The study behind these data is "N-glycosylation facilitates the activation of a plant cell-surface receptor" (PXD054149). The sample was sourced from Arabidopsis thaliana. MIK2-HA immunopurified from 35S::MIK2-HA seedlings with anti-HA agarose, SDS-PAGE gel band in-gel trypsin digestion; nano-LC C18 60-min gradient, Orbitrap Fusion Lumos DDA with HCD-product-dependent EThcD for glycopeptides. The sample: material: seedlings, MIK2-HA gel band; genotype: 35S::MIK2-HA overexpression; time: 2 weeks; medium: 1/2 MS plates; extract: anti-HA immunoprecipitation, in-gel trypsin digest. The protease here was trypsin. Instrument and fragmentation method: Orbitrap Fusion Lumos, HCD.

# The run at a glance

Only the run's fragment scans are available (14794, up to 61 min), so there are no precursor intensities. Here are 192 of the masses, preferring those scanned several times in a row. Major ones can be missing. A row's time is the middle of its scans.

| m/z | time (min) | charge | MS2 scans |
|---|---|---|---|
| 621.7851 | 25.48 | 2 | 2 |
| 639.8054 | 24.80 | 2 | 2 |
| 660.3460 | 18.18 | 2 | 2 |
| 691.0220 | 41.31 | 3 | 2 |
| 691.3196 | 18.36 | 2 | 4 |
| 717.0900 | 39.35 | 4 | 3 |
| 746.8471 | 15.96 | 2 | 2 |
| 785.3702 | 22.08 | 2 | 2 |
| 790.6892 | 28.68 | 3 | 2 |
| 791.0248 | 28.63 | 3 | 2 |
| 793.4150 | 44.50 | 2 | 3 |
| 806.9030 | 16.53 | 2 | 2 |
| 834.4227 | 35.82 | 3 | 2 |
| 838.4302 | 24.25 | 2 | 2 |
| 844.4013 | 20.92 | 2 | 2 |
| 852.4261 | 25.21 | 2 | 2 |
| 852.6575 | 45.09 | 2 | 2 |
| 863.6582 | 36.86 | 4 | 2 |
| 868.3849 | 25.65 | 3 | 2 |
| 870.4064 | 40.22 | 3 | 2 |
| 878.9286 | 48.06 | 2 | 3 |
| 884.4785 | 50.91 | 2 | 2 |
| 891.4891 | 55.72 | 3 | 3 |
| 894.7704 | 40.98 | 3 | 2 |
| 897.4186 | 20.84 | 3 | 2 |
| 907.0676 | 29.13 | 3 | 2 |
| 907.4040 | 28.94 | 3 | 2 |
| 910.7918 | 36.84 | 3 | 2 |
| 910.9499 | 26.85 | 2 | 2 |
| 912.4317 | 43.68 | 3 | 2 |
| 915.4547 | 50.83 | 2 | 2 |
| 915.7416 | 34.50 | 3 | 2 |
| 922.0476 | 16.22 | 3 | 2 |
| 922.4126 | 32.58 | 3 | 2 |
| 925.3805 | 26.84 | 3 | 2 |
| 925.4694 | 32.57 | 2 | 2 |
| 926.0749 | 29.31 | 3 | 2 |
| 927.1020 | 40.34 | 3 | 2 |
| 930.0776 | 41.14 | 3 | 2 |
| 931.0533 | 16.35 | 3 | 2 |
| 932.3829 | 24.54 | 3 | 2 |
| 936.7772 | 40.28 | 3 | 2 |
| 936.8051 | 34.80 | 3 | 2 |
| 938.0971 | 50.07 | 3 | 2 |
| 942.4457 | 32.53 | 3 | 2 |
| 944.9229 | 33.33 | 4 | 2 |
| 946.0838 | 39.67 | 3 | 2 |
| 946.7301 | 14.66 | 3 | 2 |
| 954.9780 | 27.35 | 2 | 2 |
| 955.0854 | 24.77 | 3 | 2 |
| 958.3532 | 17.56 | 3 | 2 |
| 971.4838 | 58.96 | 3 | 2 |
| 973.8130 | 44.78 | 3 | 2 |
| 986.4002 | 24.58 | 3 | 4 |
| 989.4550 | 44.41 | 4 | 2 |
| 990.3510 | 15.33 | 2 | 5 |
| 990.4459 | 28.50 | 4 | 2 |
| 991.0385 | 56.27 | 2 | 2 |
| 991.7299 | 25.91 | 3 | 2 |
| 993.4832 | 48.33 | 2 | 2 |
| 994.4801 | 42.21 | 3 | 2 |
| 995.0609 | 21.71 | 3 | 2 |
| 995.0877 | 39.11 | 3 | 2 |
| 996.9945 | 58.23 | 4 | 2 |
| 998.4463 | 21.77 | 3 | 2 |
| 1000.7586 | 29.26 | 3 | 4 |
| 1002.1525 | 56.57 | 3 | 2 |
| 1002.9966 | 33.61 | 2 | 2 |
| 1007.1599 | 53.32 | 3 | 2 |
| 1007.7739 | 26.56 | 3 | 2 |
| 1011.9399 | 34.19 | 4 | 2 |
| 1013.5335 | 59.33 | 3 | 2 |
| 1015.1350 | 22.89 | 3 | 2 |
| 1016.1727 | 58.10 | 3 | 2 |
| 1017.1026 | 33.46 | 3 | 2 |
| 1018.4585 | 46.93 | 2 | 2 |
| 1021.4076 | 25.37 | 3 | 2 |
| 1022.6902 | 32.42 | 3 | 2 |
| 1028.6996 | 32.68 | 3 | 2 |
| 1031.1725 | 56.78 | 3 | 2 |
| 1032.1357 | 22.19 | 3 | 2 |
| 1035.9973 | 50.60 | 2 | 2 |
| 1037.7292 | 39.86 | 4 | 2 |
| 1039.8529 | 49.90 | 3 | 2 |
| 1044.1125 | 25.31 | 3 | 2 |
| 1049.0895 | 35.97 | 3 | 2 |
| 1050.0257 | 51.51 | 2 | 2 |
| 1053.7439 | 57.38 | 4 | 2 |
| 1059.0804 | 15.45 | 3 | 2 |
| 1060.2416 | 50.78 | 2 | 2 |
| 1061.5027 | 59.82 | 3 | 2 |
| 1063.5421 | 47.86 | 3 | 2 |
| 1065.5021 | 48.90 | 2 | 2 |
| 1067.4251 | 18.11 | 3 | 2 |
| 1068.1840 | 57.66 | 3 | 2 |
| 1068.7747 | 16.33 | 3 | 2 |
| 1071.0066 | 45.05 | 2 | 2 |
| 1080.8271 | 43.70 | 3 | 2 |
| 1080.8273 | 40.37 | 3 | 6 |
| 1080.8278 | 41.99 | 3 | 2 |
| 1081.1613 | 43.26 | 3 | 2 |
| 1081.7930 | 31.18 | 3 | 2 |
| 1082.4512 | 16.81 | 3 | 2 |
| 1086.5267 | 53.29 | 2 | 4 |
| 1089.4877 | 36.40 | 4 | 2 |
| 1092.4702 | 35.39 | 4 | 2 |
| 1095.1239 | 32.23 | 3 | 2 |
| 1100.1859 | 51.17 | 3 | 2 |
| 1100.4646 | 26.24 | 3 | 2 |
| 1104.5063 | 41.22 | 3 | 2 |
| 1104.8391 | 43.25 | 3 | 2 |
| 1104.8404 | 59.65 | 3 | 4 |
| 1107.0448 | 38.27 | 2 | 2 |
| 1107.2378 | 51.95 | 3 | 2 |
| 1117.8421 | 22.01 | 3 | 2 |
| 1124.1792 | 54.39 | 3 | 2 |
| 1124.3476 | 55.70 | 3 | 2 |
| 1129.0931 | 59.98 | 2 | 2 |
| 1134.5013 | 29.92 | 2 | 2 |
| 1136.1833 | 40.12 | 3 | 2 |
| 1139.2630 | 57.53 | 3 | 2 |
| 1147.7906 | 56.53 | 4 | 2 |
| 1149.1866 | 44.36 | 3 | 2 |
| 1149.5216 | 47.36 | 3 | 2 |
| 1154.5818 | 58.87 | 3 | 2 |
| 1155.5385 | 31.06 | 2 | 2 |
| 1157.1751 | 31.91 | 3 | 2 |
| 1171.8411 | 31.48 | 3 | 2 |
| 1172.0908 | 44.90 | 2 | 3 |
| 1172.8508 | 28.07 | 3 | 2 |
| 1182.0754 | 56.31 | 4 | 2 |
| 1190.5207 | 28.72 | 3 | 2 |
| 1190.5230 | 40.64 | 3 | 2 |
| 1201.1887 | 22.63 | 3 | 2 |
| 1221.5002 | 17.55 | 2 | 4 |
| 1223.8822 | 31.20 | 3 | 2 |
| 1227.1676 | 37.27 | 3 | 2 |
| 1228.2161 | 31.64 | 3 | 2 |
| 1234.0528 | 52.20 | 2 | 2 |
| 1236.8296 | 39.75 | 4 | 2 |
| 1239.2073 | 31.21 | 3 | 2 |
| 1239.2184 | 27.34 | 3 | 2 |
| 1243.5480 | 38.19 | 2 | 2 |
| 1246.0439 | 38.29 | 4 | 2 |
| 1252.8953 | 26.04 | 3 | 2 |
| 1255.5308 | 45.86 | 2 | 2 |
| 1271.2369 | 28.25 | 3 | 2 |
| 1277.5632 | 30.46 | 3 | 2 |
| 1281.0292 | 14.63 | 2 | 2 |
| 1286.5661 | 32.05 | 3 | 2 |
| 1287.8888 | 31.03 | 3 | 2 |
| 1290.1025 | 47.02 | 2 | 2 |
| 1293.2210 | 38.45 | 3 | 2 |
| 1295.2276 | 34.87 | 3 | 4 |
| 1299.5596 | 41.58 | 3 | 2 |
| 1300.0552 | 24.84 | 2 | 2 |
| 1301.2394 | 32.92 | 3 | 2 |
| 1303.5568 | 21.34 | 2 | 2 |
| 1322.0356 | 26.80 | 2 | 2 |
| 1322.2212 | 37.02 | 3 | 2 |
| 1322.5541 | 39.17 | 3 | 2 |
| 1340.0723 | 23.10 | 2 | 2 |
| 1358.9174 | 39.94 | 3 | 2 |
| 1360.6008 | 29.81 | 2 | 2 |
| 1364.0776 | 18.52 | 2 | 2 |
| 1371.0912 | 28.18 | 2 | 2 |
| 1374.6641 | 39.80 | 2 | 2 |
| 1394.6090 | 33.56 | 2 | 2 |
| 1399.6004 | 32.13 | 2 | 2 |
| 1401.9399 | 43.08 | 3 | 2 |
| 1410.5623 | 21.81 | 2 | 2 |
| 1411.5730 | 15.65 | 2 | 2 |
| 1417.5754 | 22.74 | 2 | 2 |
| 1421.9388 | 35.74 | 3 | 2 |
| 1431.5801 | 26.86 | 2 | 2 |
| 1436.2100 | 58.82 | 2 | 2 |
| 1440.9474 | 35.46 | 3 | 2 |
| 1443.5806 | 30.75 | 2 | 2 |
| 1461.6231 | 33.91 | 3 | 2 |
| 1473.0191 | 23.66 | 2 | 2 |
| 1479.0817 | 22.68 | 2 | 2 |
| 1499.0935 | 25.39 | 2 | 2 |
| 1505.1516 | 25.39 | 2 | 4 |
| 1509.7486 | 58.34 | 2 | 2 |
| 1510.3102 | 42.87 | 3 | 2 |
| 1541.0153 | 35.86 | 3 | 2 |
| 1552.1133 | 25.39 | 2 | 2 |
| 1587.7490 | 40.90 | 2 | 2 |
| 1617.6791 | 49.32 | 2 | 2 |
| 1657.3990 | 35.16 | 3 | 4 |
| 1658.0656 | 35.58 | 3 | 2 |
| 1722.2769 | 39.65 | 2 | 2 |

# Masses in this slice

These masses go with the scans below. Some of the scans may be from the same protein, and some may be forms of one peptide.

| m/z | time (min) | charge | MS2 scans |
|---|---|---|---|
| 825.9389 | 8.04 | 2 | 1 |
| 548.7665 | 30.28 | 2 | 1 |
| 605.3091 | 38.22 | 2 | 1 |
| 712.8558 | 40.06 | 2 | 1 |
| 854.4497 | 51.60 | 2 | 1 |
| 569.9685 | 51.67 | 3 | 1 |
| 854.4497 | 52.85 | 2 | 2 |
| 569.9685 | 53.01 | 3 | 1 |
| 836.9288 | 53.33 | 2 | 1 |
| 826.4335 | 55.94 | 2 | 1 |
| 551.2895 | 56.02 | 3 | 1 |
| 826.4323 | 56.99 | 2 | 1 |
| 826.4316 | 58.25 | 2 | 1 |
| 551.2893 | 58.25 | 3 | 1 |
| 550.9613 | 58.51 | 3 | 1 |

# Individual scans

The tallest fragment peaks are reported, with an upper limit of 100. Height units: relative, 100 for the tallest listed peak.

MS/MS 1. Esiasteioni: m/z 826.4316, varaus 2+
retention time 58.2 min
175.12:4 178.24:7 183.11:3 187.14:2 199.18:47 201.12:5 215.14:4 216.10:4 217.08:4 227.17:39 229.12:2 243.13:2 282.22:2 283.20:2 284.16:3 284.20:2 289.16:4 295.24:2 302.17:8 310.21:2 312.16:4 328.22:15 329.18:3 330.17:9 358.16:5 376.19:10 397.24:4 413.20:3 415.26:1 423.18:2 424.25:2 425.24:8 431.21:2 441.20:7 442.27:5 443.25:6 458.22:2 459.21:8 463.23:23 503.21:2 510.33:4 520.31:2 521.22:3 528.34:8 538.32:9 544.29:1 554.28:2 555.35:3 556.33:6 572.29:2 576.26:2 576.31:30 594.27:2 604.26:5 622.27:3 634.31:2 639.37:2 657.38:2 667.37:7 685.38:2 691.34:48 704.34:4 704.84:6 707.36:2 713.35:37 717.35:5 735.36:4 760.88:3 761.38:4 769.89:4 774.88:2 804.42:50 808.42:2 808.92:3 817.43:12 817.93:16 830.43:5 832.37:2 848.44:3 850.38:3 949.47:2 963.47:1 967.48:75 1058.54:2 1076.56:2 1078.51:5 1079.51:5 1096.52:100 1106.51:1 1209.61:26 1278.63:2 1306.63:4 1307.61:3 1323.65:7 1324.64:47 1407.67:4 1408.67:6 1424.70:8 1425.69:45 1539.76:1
Annotation:
y1: 175.12
y2: 289.16
y3: 376.19
y4: 463.23
y5: 576.31
y6: 691.34
y7: 804.42
y8: 967.48
y9: 1096.52
y10: 1209.61
y11: 1324.64
y12: 1425.69
y12 2+: 713.35
y13 2+: 769.89
b2: 227.17
b3: 328.22
b4: 443.25
b5: 556.33
b6: 685.38
b7: 848.44
y8-H2O: 949.47
y9-H2O: 1078.51
y11-H2O: 1306.63
y11-NH3: 1307.61
y12-H2O: 1407.67
y12-H2O 2+: 704.34
y13-H2O 2+: 760.88
b3-H2O: 310.21
b4-H2O: 425.24
b5-H2O: 538.32
b6-H2O: 667.37
b7-H2O: 830.43
b9-H2O: 1058.54
a2: 199.18
a4: 415.26
a5: 528.34
a6: 657.38
precursor-H2O 2+: 817.43
internal-LS-H2O: 183.11
internal-LT-CO: 187.14
internal-LS: 201.12
internal-LT: 215.14
internal-TN[Deamidated]: 217.08
internal-N[Deamidated]L: 229.12
internal-LE: 243.13
internal-LTN[Deamidated]-H2O: 312.16
internal-LTN[Deamidated]: 330.17
internal-N[Deamidated]LE: 358.16
internal-TN[Deamidated]LE: 459.21
internal-N[Deamidated]LEY: 521.22
y12-H2O 2+ M+1: 704.84
y13-H2O 2+ M+1: 761.38
precursor-H2O 2+ M+1: 817.93
y9-H2O M+1: 1079.51
y12-H2O M+1: 1408.67
Potential peptides:
1. LLTN[Deamidated]LEYLDLSSNR - confident, 99%

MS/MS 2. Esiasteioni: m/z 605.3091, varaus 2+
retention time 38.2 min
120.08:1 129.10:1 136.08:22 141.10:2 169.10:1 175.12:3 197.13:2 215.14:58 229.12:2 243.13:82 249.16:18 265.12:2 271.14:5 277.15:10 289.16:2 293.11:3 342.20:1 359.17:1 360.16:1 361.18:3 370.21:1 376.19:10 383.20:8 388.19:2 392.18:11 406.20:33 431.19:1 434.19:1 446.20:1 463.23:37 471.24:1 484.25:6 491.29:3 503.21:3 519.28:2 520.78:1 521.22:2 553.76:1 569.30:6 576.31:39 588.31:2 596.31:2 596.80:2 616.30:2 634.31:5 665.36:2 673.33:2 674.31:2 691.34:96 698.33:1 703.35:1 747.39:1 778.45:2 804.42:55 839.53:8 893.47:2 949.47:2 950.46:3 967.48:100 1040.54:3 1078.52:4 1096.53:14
Relative to scan 1, this peptide measures about 442.25 Da lighter. The peaks in common include that scan's y2, y3, y4, y5, y6, y7, y8 and y9. Shifted by that mass: scan 1's b6 to 243.13 (b2 here), b7 to 406.20 (b3 here).
Annotation:
y1: 175.12
y2: 289.16
y3: 376.19
y4: 463.23
y5: 576.31
y6: 691.34
y7: 804.42
y8: 967.48
y8 2+: 484.25
y9: 1096.53
b2: 243.13
b3: 406.20
b4: 519.28
b5: 634.31
b6: 747.39
y3-NH3: 359.17
y4-NH3: 446.20
y6-H2O: 673.33
y6-NH3: 674.31
y8-H2O: 949.47
y8-NH3: 950.46
y9-H2O: 1078.52
b3-H2O: 388.19
b5-H2O: 616.30
a2: 215.14
a4: 491.29
precursor-H2O 2+: 596.31
precursor-NH3 2+: 596.80
internal-LD: 229.12
internal-YL-CO: 249.16
internal-EY-CO: 265.12
internal-YL: 277.15
internal-EY: 293.11
internal-LDL: 342.20
internal-YLD: 392.18
internal-EYLD: 521.22
Y immonium: 136.08
Potential peptides:
1. LEYLDLSSNR - confident, 99%

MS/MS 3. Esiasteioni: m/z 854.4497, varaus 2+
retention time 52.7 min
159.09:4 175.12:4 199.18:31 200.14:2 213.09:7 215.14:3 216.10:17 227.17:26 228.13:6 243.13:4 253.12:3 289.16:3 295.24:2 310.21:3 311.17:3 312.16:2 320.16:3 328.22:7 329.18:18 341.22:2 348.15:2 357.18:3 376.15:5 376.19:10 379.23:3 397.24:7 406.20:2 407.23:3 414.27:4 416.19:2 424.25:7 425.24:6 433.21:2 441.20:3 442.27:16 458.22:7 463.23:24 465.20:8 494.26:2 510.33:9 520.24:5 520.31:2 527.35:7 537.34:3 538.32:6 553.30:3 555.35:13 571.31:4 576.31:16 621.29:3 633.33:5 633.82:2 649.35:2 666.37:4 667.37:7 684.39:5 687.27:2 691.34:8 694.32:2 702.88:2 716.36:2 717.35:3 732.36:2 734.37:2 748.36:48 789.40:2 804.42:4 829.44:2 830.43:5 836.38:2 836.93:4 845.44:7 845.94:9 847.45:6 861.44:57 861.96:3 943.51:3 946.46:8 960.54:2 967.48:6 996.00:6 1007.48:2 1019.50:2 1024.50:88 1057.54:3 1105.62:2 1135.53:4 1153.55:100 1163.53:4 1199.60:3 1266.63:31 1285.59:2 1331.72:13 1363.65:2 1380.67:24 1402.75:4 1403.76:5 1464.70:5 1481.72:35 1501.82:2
Compared with scan 1, this peptide measures about 56.04 Da heavier. The peaks in common include that scan's b2, b3, y1, y2, y3, y4 and y5. Moved by the same mass: scan 1's y11 to 1380.67, y12 to 1481.72.
Annotation:
y1: 175.12
y2: 289.16
y3: 376.19
y4: 463.23
y5: 576.31
y6: 748.36
y7: 861.44
y8: 1024.50
y9: 1153.55
y10: 1266.63
y10 2+: 633.82
y11: 1380.67
y12: 1481.72
b2: 227.17
b3: 328.22
b4: 442.27
b5: 555.35
b6: 684.39
b7: 847.45
b8: 960.54
y8-NH3: 1007.48
y9-H2O: 1135.53
y11-NH3: 1363.65
y12-NH3: 1464.70
y12-H2O 2+: 732.36
y13-NH3 2+: 789.40
b3-H2O: 310.21
b4-H2O: 424.25
b4-NH3: 425.24
b5-H2O: 537.34
b5-NH3: 538.32
b6-NH3: 667.37
b7-H2O: 829.44
b7-NH3: 830.43
b8-NH3: 943.51
a2: 199.18
a4: 414.27
a5: 527.35
precursor-H2O 2+: 845.44
precursor-NH3 2+: 845.94
internal-NL-CO: 200.14
internal-LT: 215.14
internal-TN: 216.10
internal-NL: 228.13
internal-LE: 243.13
internal-LTN-H2O: 311.17
internal-LTN: 329.18
internal-NLE: 357.18
internal-LEY: 406.20
internal-TNLE: 458.22
Potential peptides:
1. LLTNLEYLD[Carbamidomethyl]LSSNR - leaning, 75%

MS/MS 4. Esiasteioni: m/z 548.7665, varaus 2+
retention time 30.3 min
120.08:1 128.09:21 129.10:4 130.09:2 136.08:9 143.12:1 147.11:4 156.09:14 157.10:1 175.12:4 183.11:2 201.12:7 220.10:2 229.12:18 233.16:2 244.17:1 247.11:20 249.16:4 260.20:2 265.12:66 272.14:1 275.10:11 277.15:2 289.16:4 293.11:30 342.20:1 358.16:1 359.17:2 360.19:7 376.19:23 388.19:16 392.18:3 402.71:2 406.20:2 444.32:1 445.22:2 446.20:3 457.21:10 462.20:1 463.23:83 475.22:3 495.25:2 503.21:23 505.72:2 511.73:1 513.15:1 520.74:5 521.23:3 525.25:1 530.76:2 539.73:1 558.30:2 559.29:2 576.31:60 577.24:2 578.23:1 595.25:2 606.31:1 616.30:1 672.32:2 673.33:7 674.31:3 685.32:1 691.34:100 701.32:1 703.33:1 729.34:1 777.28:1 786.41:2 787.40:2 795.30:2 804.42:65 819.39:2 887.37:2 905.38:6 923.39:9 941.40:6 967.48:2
Compared with scan 2, the neutral mass is about 113.09 Da lighter. The peaks in common include scan 2's y1, y2, y3, y4, y5, y6, y7 and y8. Moved by the same mass: scan 2's b3 to 293.11 (b2 here), b4 to 406.20 (b3 here), b5 to 521.23 (b4 here).
Annotation:
y1: 175.12
y2: 289.16
y3: 376.19
y4: 463.23
y5: 576.31
y6: 691.34
y7: 804.42
y7 2+: 402.71
y8: 967.48
b2: 293.11
b3: 406.20
b4: 521.23
y2-NH3: 272.14
y3-NH3: 359.17
y4-H2O: 445.22
y4-NH3: 446.20
y5-H2O: 558.30
y5-NH3: 559.29
y6-H2O: 673.33
y6-NH3: 674.31
y7-H2O: 786.41
y7-NH3: 787.40
b2-H2O: 275.10
b3-H2O: 388.19
b4-H2O: 503.21
b5-H2O: 616.30
b6-H2O: 703.33
b8-NH3: 905.38
a2: 265.12
internal-LS-H2O: 183.11
internal-LS: 201.12
internal-LD: 229.12
internal-YL-CO: 249.16
internal-YL: 277.15
internal-LDL: 342.20
internal-YLD: 392.18
Y immonium: 136.08
Potential peptides:
1. EYLDLSSNR - confident, 99%

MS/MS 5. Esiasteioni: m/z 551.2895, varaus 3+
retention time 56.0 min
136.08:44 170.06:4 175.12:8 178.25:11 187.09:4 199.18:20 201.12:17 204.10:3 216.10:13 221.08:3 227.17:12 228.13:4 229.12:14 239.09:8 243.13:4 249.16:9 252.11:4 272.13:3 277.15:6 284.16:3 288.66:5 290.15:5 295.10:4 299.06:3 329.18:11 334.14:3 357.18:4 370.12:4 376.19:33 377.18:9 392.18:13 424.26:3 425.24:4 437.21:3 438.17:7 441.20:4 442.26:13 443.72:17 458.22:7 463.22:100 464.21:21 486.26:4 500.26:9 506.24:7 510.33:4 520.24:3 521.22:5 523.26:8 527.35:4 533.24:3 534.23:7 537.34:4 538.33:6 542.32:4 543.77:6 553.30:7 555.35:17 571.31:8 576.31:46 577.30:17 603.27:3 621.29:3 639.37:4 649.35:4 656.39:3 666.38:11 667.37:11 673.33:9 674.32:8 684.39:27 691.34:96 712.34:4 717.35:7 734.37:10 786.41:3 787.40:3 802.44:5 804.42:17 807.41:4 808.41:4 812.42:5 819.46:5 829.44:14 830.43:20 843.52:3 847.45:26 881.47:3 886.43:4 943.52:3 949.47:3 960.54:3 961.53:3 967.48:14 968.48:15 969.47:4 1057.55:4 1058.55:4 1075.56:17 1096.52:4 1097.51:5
Annotation:
y1: 175.12
y3: 376.19
y4: 463.22
y5: 576.31
y5 2+: 288.66
y6: 691.34
y7: 804.42
y8: 967.48
y9: 1096.52
b2: 227.17
b4: 442.26
b5: 555.35
b6: 684.39
b7: 847.45
b8: 960.54
b9: 1075.56
y2-NH3: 272.13
y6-H2O: 673.33
y7-H2O: 786.41
y8-H2O: 949.47
b4-H2O: 424.26
b4-NH3: 425.24
b5-H2O: 537.34
b5-NH3: 538.33
b6-H2O: 666.38
b6-NH3: 667.37
b7-H2O: 829.44
b7-NH3: 830.43
b9-H2O: 1057.55
a2: 199.18
a5: 527.35
a6: 656.39
a7: 819.46
internal-LS: 201.12
internal-TN: 216.10
internal-NL: 228.13
internal-LD: 229.12
internal-LE: 243.13
internal-YL-CO: 249.16
internal-YL: 277.15
internal-LTN: 329.18
internal-NLE: 357.18
internal-YLD: 392.18
internal-TNLE: 458.22
internal-NLEY: 520.24
internal-EYLD: 521.22
Y immonium: 136.08
b8 M+1: 961.53
y8 M+1: 968.48
b9-H2O M+1: 1058.55
Potential peptides:
1. LLTNLEYLDLSSNR picked at isotope +1 - fairly confident, 90%

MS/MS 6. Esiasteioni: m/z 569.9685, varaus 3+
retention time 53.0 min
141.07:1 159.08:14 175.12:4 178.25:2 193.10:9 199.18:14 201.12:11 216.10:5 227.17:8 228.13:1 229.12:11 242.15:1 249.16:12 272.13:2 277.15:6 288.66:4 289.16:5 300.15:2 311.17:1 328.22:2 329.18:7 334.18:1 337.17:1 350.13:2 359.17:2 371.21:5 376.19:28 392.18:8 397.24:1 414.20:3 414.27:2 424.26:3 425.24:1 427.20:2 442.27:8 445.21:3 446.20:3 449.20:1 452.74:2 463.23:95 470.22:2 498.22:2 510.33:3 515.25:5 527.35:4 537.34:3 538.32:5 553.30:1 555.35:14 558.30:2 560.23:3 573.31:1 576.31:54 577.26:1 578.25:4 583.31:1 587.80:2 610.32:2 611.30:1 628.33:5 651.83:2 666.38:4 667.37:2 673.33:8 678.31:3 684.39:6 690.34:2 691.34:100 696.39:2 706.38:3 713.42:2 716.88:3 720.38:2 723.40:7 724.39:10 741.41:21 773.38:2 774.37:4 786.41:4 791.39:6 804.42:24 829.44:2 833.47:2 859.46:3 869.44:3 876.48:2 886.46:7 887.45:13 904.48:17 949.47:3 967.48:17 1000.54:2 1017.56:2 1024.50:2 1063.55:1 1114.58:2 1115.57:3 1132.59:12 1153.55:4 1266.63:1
Compared with scan 1, this peptide measures about 56.04 Da heavier. Shared peaks include that scan's y1, y2, y3, y4, y5, y6, y7 and y8. Moved by the same mass: scan 1's b6 to 741.41, b7 to 904.48.
Annotation:
y1: 175.12
y2: 289.16
y3: 376.19
y4: 463.23
y5: 576.31
y5 2+: 288.66
y6: 691.34
y7: 804.42
y8: 967.48
y9: 1153.55
y10: 1266.63
b2: 227.17
b3: 328.22
b4: 442.27
b5: 555.35
b6: 741.41
b7: 904.48
b8: 1017.56
b9: 1132.59
y2-NH3: 272.13
y3-NH3: 359.17
y4-H2O: 445.21
y4-NH3: 446.20
y5-H2O: 558.30
y6-H2O: 673.33
y6-H2O 2+: 337.17
y7-H2O: 786.41
y8-H2O: 949.47
b4-H2O: 424.26
b4-NH3: 425.24
b5-H2O: 537.34
b5-NH3: 538.32
b6-H2O: 723.40
b6-NH3: 724.39
b7-H2O: 886.46
b7-NH3: 887.45
b8-NH3: 1000.54
b9-H2O: 1114.58
b9-NH3: 1115.57
a2: 199.18
a4: 414.27
a5: 527.35
a6: 713.42
a7: 876.48
internal-LS: 201.12
internal-TN: 216.10
internal-NL: 228.13
internal-LD: 229.12
internal-YL-CO: 249.16
internal-YL: 277.15
internal-LE[Carbamidomethyl]: 300.15
internal-LTN-H2O: 311.17
internal-LTN: 329.18
internal-E[Carbamidomethyl]Y: 350.13
internal-YLD: 392.18
internal-NLE[Carbamidomethyl]: 414.20
internal-TNLE[Carbamidomethyl]: 515.25
internal-NLE[Carbamidomethyl]Y: 577.26
internal-E[Carbamidomethyl]YLD: 578.25
Potential peptides:
1. LLTNLE[Carbamidomethyl]YLDLSSNR - leaning, 75%

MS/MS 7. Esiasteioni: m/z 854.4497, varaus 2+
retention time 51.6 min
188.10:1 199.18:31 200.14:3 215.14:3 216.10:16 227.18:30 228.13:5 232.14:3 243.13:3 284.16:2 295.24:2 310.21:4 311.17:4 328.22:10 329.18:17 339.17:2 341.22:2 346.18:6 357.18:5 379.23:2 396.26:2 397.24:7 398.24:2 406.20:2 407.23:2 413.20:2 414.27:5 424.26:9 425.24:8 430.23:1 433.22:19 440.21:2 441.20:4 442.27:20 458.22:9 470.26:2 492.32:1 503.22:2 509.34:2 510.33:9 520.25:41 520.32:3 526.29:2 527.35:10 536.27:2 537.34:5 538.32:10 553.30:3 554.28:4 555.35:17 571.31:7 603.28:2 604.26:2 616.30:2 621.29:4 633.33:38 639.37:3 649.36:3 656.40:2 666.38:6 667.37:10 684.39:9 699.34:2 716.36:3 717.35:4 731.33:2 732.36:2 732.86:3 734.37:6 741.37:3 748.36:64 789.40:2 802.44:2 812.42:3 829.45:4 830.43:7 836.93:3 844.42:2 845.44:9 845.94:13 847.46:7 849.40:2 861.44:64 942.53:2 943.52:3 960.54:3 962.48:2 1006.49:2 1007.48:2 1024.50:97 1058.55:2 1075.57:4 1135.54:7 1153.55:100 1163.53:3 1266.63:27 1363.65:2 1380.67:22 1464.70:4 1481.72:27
Annotation: none made
Potential peptides: not identified

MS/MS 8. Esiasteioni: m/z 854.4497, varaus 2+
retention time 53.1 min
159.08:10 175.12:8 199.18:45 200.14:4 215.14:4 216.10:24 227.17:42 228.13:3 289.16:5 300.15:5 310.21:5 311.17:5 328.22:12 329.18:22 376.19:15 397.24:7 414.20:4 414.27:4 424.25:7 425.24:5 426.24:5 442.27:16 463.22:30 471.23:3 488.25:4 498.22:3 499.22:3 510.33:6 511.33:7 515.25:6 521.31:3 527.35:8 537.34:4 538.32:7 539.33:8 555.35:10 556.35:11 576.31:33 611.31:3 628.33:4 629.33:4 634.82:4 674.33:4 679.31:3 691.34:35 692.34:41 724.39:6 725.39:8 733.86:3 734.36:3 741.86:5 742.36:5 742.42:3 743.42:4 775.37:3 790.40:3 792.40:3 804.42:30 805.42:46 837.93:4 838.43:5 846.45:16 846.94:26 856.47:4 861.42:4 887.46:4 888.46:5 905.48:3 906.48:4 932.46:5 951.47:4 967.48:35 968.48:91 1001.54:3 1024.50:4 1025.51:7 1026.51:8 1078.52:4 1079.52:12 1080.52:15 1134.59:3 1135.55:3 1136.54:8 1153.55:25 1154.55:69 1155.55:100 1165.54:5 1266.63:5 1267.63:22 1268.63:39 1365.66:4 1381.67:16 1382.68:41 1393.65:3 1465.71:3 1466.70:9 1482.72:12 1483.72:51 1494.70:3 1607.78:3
Relative to scan 1, this peptide measures about 56.04 Da heavier. The peaks in common include scan 1's y1, y2, y3, y4, y5, y6, y7 and y8.
Annotation:
y1: 175.12
y2: 289.16
y3: 376.19
y4: 463.22
y5: 576.31
y6: 691.34
y7: 804.42
y8: 967.48
y9: 1153.55
y10: 1266.63
b2: 227.17
b3: 328.22
b4: 442.27
b5: 555.35
b3-H2O: 310.21
b4-H2O: 424.25
b4-NH3: 425.24
b5-H2O: 537.34
b5-NH3: 538.32
a2: 199.18
a4: 414.27
a5: 527.35
internal-LTN-H2O: 311.17
internal-LTN: 329.18
internal-NLE[Carbamidomethyl]: 414.20
internal-TNLE[Carbamidomethyl]: 515.25
Potential peptides:
1. LLTNLE[Carbamidomethyl]YLDLSSNR - leaning, 75%

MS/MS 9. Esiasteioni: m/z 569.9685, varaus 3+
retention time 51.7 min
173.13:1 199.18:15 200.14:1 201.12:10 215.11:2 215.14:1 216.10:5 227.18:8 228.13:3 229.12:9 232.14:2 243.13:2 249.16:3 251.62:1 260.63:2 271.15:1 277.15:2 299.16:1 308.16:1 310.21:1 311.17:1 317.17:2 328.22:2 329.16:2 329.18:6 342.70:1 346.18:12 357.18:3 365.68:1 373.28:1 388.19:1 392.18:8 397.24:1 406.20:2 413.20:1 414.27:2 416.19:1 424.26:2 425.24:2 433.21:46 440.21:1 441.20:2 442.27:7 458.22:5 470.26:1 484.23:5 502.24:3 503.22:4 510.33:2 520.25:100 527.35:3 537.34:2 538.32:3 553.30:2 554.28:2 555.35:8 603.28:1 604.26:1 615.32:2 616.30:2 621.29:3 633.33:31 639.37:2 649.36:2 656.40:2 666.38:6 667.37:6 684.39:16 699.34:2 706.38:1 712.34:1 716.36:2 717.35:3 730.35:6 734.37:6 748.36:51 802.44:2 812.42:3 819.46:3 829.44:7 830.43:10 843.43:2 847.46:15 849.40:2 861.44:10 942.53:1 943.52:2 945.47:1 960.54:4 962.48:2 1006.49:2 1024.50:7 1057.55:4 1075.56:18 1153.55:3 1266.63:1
Annotation: none made
Potential peptides: no confident match

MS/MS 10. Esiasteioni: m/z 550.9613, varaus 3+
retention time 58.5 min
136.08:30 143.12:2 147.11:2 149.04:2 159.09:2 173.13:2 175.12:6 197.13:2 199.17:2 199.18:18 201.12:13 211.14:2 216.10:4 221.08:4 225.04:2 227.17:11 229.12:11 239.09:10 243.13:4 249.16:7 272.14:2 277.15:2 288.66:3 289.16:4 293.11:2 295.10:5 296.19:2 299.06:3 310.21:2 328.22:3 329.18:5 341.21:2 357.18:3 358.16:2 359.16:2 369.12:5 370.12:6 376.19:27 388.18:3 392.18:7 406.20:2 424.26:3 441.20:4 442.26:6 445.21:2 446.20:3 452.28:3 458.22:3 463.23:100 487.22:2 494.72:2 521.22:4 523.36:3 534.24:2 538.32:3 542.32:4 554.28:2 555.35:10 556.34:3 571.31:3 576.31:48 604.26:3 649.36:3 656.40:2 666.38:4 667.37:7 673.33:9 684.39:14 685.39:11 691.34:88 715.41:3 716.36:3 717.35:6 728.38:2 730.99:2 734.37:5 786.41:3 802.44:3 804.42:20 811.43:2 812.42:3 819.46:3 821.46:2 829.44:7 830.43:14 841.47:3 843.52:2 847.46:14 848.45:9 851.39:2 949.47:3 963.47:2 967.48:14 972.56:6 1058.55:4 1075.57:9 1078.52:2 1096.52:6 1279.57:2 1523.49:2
Compared with scan 1, this peptide measures about 0.99 Da lighter. The peaks in common include that scan's y2, y3, y4, y5, y6, y7, y8 and y9. Shifted by that mass: that scan's b4 to 442.26, b5 to 555.35, b6 to 684.39, b7 to 847.46.
Annotation:
y1: 175.12
y2: 289.16
y3: 376.19
y4: 463.23
y5: 576.31
y5 2+: 288.66
y6: 691.34
y7: 804.42
y8: 967.48
y9: 1096.52
b2: 227.17
b3: 328.22
b4: 442.26
b5: 555.35
b6: 684.39
b7: 847.46
b9: 1075.57
y2-NH3: 272.14
y3-NH3: 359.16
y4-H2O: 445.21
y4-NH3: 446.20
y6-H2O: 673.33
y7-H2O: 786.41
y8-H2O: 949.47
y9-H2O: 1078.52
b3-H2O: 310.21
b4-H2O: 424.26
b5-NH3: 538.32
b6-H2O: 666.38
b6-NH3: 667.37
b7-H2O: 829.44
b7-NH3: 830.43
b9-NH3: 1058.55
a2: 199.18
a6: 656.40
a7: 819.46
internal-LS-CO: 173.13
internal-LS: 201.12
internal-TN: 216.10
internal-LD: 229.12
internal-LE: 243.13
internal-YL-CO: 249.16
internal-YL: 277.15
internal-EY: 293.11
internal-LTN: 329.18
internal-NLE: 357.18
internal-LEY-H2O: 388.18
internal-YLD: 392.18
internal-LEY: 406.20
internal-TNLE: 458.22
internal-EYLD: 521.22
Y immonium: 136.08
Potential peptides:
1. LLTNLEYLDLSSNR - confident, 99%

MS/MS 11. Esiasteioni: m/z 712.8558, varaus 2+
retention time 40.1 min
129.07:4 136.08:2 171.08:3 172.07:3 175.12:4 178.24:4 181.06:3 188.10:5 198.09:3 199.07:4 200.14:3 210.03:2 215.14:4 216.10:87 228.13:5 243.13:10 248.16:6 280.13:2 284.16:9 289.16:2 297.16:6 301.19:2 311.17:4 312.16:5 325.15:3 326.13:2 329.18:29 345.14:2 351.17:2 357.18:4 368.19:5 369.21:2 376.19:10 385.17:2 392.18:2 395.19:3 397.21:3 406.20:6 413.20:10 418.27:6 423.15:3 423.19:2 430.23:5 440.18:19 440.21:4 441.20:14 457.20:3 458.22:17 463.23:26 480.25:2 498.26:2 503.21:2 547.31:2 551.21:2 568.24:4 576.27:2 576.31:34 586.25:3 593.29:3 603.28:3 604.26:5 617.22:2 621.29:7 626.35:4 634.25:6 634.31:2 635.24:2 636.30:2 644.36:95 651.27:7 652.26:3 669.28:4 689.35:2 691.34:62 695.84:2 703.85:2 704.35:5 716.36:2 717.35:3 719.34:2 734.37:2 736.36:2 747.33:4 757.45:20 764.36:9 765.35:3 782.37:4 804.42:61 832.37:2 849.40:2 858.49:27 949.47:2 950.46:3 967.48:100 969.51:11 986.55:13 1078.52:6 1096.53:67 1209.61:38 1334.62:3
Compared with scan 2, the neutral mass is about 215.09 Da heavier. The peaks in common include scan 2's y2, y3, y4, y5, y6, y7, y8 and y9. Shifted by that mass: scan 2's b2 to 458.22 (b4 here), b3 to 621.29 (b5 here), b4 to 734.37 (b6 here), b5 to 849.40 (b7 here).
Annotation:
y1: 175.12
y2: 289.16
y3: 376.19
y4: 463.23
y5: 576.31
y6: 691.34
y7: 804.42
y8: 967.48
y9: 1096.53
y10: 1209.61
b2: 216.10
b3: 329.18
b4: 458.22
b5: 621.29
b6: 734.37
b7: 849.40
y8-H2O: 949.47
y8-NH3: 950.46
y9-H2O: 1078.52
b2-H2O: 198.09
b2-NH3: 199.07
b3-H2O: 311.17
b3-NH3: 312.16
b4-H2O: 440.21
b4-NH3: 441.20
b5-H2O: 603.28
b5-NH3: 604.26
b6-H2O: 716.36
b6-NH3: 717.35
b7-NH3: 832.37
a2: 188.10
a3: 301.19
a4: 430.23
a5: 593.29
precursor-H2O 2+: 703.85
internal-NL-CO: 200.14
internal-LE-CO: 215.14
internal-NL: 228.13
internal-LE: 243.13
internal-NLE: 357.18
internal-YLD: 392.18
internal-LEY: 406.20
Y immonium: 136.08
Potential peptides:
1. TNLEYLDLSSNR - confident, 99%

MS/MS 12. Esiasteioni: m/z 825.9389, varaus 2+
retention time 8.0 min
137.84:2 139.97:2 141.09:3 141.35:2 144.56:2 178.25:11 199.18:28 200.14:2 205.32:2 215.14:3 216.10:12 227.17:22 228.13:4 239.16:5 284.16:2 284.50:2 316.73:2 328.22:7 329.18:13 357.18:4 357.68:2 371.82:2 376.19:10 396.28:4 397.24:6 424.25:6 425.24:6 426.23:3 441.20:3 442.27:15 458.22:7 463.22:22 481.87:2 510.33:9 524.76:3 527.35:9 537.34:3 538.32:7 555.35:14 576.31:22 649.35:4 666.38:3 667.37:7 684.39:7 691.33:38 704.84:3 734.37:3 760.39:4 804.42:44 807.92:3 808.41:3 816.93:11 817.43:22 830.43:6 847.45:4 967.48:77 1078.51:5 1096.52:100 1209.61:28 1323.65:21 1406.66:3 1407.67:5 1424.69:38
The same neutral mass as scan 10, in a different charge state, but 50 min earlier. The peaks in common include scan 10's b7, y3, y4, y5, y6, y7, y8 and y9.
Annotation:
y3: 376.19
y4: 463.22
y5: 576.31
y6: 691.33
y7: 804.42
y8: 967.48
y9: 1096.52
y10: 1209.61
y11: 1323.65
y12: 1424.69
b2: 227.17
b3: 328.22
b4: 442.27
b5: 555.35
b6: 684.39
b7: 847.45
y9-H2O: 1078.51
y12-NH3: 1407.67
y13-H2O 2+: 760.39
b4-H2O: 424.25
b4-NH3: 425.24
b5-H2O: 537.34
b5-NH3: 538.32
b6-H2O: 666.38
b6-NH3: 667.37
b7-NH3: 830.43
a2: 199.18
a5: 527.35
precursor-H2O 2+: 816.93
precursor-NH3 2+: 817.43
internal-NL-CO: 200.14
internal-LT: 215.14
internal-TN: 216.10
internal-NL: 228.13
internal-LTN: 329.18
internal-NLE: 357.18
internal-TNLE: 458.22
Potential peptides:
1. LLTNLEYLDLSSNR - confident, 99%

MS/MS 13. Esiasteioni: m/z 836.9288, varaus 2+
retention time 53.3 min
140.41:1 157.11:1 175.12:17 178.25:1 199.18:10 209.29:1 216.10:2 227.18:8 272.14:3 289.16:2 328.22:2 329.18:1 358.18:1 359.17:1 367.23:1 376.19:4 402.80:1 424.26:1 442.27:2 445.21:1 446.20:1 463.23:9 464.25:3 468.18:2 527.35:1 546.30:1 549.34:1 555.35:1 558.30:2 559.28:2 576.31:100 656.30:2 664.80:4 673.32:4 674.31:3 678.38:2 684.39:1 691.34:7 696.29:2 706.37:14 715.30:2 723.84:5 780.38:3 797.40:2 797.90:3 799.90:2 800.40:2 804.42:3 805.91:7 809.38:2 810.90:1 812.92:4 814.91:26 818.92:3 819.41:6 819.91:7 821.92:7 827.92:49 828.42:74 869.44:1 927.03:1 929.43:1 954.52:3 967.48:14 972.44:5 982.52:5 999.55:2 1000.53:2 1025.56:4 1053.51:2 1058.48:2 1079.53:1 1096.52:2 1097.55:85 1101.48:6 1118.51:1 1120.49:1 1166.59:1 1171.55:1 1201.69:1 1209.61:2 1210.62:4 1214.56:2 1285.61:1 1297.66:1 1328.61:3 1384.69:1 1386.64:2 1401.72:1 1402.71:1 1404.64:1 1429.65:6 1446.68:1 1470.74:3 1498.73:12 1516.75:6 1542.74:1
Relative to scan 12, this peptide measures about 21.98 Da heavier. Recurring here: that scan's b4, b5, y3, y4, y5, y6, y7 and y8. Shifted by that mass: scan 12's b6 to 706.37, b7 to 869.44, y9 to 1118.51, y12 to 1446.68.
Annotation:
y1: 175.12
y2: 289.16
y3: 376.19
y4: 463.23
y5: 576.31
y6: 691.34
y7: 804.42
y8: 967.48
y9: 1118.51
y11 2+: 673.32
y12: 1446.68
y12 2+: 723.84
y13 2+: 780.38
b2: 227.18
b3: 328.22
b4: 442.27
b5: 555.35
b6: 706.37
b7: 869.44
b8: 982.52
b9: 1097.55
b10: 1210.62
b11: 1297.66
b12: 1384.69
b13: 1498.73
y1-H2O: 157.11
y2-NH3: 272.14
y3-H2O: 358.18
y3-NH3: 359.17
y4-H2O: 445.21
y4-NH3: 446.20
y5-H2O: 558.30
y5-NH3: 559.28
y6-NH3: 674.31
y9-NH3: 1101.48
y10-NH3: 1214.56
y11-NH3: 1328.61
y11-NH3 2+: 664.80
y12-NH3: 1429.65
y13-NH3: 1542.74
b4-H2O: 424.26
b9-H2O: 1079.53
a2: 199.18
a5: 527.35
a6: 678.38
a8: 954.52
a13: 1470.74
precursor-H2O 2+: 827.92
precursor-NH3 2+: 828.42
internal-TN: 216.10
internal-LTN: 329.18
Potential peptides:
1. LLTNLEYLDLSSNR plus a sodium ion in place of a proton (+21.982 Da), site not determined - fairly confident, 90%

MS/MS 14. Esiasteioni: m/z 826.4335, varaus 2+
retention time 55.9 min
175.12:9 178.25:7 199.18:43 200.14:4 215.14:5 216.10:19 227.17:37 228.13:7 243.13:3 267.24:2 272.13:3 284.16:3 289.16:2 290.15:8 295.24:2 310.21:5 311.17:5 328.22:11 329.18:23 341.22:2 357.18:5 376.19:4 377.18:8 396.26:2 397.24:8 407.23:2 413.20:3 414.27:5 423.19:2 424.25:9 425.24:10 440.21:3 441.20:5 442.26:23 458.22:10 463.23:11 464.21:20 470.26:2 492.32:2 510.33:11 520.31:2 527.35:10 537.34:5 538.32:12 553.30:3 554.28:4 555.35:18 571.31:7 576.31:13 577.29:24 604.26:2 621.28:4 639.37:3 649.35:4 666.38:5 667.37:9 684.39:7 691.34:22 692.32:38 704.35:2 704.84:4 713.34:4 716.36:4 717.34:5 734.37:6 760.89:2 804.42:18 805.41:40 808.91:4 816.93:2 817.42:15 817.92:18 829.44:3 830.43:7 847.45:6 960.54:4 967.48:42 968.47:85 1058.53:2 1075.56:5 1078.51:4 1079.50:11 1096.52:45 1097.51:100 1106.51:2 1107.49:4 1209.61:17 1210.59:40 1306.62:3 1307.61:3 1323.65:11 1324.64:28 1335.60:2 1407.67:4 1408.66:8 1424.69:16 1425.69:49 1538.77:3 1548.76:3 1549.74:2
Same precursor as scan 1, but 2 min earlier. A modification may sit on another residue here, which would move the fragments between the two sites. The peaks in common include scan 1's b2, b3, y1, y11, y12 and y12 2+.
Annotation:
y1: 175.12
y2: 290.15
y3: 377.18
y4: 464.21
y5: 577.29
y6: 692.32
y7: 805.41
y8: 968.47
y9: 1097.51
y10: 1210.59
y11: 1324.64
y12: 1425.69
y12 2+: 713.34
y13: 1538.77
b2: 227.17
b3: 328.22
b4: 442.26
b5: 555.35
b6: 684.39
b7: 847.45
b8: 960.54
b9: 1075.56
y2-H2O: 272.13
y9-H2O: 1079.50
y11-H2O: 1306.62
y11-NH3: 1307.61
y12-H2O: 1407.67
y12-NH3: 1408.66
y12-H2O 2+: 704.35
y12-NH3 2+: 704.84
y13-H2O 2+: 760.89
b3-H2O: 310.21
b4-H2O: 424.25
b4-NH3: 425.24
b5-H2O: 537.34
b5-NH3: 538.32
b6-H2O: 666.38
b6-NH3: 667.37
b7-H2O: 829.44
b7-NH3: 830.43
b9-NH3: 1058.53
a2: 199.18
a4: 414.27
a5: 527.35
precursor-H2O 2+: 817.42
precursor-NH3 2+: 817.92
internal-NL-CO: 200.14
internal-LT: 215.14
internal-TN: 216.10
internal-NL: 228.13
internal-LE: 243.13
internal-LTN-H2O: 311.17
internal-LTN: 329.18
internal-NLE: 357.18
internal-TNLE: 458.22
Potential peptides:
1. LLTNLEYLDLSSN[Deamidated]R - leaning, 75%

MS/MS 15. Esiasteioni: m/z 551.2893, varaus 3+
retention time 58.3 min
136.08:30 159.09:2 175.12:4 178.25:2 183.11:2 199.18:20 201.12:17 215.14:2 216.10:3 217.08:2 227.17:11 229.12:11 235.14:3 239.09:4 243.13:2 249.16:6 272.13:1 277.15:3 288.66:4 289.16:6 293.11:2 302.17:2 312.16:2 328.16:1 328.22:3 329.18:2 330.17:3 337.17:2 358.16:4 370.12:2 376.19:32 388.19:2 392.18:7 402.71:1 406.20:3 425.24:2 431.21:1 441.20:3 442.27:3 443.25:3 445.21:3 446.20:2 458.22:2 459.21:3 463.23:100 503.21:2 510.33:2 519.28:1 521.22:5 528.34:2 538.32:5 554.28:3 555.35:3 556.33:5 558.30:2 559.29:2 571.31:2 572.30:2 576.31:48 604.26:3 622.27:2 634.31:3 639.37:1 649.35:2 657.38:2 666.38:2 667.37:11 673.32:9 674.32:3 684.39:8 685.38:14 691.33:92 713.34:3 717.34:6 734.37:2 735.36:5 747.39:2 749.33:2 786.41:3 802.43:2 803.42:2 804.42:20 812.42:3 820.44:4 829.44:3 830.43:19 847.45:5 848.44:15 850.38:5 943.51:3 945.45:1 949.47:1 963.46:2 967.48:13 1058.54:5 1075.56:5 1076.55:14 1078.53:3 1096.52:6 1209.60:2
The same neutral mass as scan 1, at another charge and at about the same time. The peaks in common include that scan's y4, y5, y6, y7, y8, y9, y10 and y12 2+.
Annotation:
y1: 175.12
y2: 289.16
y3: 376.19
y4: 463.23
y5: 576.31
y5 2+: 288.66
y6: 691.33
y7: 804.42
y7 2+: 402.71
y8: 967.48
y9: 1096.52
y10: 1209.60
y12 2+: 713.34
b2: 227.17
b3: 328.22
b4: 443.25
b5: 556.33
b6: 685.38
b7: 848.44
b9: 1076.55
y2-NH3: 272.13
y4-H2O: 445.21
y4-NH3: 446.20
y5-H2O: 558.30
y5-NH3: 559.29
y6-H2O: 673.32
y6-H2O 2+: 337.17
y7-H2O: 786.41
y8-H2O: 949.47
b4-H2O: 425.24
b5-H2O: 538.32
b6-H2O: 667.37
b7-H2O: 830.43
b8-H2O: 943.51
b9-H2O: 1058.54
a2: 199.18
a5: 528.34
a6: 657.38
a7: 820.44
internal-LS-H2O: 183.11
internal-LS: 201.12
internal-LT: 215.14
internal-TN[Deamidated]: 217.08
internal-N[Deamidated]L: 229.12
internal-LE: 243.13
internal-YL-CO: 249.16
internal-YL: 277.15
internal-EY: 293.11
internal-LTN[Deamidated]-H2O: 312.16
internal-LTN[Deamidated]: 330.17
internal-N[Deamidated]LE: 358.16
internal-LEY-H2O: 388.19
internal-YLD: 392.18
internal-LEY: 406.20
internal-TN[Deamidated]LE: 459.21
internal-LEYL: 519.28
internal-N[Deamidated]LEY: 521.22
Y immonium: 136.08
Potential peptides:
1. LLTN[Deamidated]LEYLDLSSNR - confident, 98%

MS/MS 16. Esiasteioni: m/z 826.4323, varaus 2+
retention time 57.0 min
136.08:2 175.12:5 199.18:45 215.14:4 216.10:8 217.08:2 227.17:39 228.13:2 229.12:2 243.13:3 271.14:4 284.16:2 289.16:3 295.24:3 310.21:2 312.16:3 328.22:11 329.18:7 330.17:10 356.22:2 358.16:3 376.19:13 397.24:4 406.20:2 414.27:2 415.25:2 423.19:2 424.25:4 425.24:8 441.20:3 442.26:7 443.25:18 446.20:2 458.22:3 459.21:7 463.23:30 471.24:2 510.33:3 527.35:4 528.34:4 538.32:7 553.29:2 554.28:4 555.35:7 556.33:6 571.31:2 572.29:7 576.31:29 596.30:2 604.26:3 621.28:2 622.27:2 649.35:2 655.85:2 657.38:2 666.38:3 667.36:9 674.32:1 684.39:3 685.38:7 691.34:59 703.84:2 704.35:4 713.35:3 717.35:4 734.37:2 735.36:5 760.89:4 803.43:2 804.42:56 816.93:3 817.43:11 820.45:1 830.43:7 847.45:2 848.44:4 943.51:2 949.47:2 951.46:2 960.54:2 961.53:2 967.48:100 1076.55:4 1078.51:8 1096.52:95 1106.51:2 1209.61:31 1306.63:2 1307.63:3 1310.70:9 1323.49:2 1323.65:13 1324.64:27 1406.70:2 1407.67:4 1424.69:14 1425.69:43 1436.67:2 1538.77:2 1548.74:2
Same precursor as scan 1. Shared peaks include that scan's y6, y7, y8, y9, y10, y11, y12 and y12 2+.
Annotation:
y1: 175.12
y2: 289.16
y3: 376.19
y4: 463.23
y5: 576.31
y6: 691.34
y7: 804.42
y8: 967.48
y9: 1096.52
y10: 1209.61
y11: 1324.64
y12: 1425.69
y12 2+: 713.35
y13: 1538.77
b2: 227.17
b3: 328.22
b4: 443.25
b5: 556.33
b6: 685.38
b7: 848.44
b8: 961.53
b9: 1076.55
y4-NH3: 446.20
y8-H2O: 949.47
y9-H2O: 1078.51
y10-H2O 2+: 596.30
y11-H2O: 1306.63
y12-H2O: 1407.67
y12-H2O 2+: 704.35
y13-H2O 2+: 760.89
b3-H2O: 310.21
b4-H2O: 425.24
b5-H2O: 538.32
b6-H2O: 667.36
b7-H2O: 830.43
b8-H2O: 943.51
a2: 199.18
a4: 415.25
a5: 528.34
a6: 657.38
a7: 820.45
precursor-H2O 2+: 817.43
internal-LT: 215.14
internal-TN[Deamidated]: 217.08
internal-N[Deamidated]L: 229.12
internal-LE: 243.13
internal-LTN[Deamidated]-H2O: 312.16
internal-LTN[Deamidated]: 330.17
internal-N[Deamidated]LE: 358.16
internal-LEY: 406.20
internal-TN[Deamidated]LE: 459.21
Y immonium: 136.08
y11-H2O M+1: 1307.63
Potential peptides:
1. LLTN[Deamidated]LEYLDLSSNR - confident, 98%

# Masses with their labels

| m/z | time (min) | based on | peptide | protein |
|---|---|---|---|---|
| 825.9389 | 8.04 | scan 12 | LLTNLEYLDLSSNR | MIK2 |
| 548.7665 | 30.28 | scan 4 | EYLDLSSNR | MIK2 |
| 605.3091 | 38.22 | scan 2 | LEYLDLSSNR | MIK2 |
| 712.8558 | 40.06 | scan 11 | TNLEYLDLSSNR | MIK2 |
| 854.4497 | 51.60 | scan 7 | no label | - |
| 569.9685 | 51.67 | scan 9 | no label | - |
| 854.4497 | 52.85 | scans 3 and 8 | LLTNLE[Carbamidomethyl]YLDLSSNR (uncertain) | MIK2, if the peptide is right |
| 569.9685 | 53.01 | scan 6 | LLTNLE[Carbamidomethyl]YLDLSSNR (uncertain) | MIK2, if the peptide is right |
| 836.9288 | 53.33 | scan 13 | LLTNLEYLDLSSNR, carrying a sodium ion in place of a proton (+21.982 Da) at an undetermined site | MIK2 |
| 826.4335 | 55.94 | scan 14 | LLTNLEYLDLSSN[Deamidated]R (uncertain) | MIK2, if the peptide is right |
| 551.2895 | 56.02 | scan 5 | LLTNLEYLDLSSNR picked at isotope +1 | MIK2 |
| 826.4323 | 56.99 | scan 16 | LLTN[Deamidated]LEYLDLSSNR | MIK2 |
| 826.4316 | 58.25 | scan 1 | LLTN[Deamidated]LEYLDLSSNR | MIK2 |
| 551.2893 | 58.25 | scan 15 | LLTN[Deamidated]LEYLDLSSNR | MIK2 |
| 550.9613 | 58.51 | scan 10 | LLTNLEYLDLSSNR | MIK2 |

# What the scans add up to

- Scans 1, 2, 4, 5, 10, 11, 12, 13, 15 and 16: 4 peptides of MDIS1-interacting receptor like kinase 2 (MIK2, Q8VZG8). These scans cover residues 548-561 of its 1045 residues. Scans 3, 6, 8 and 14 may belong here too.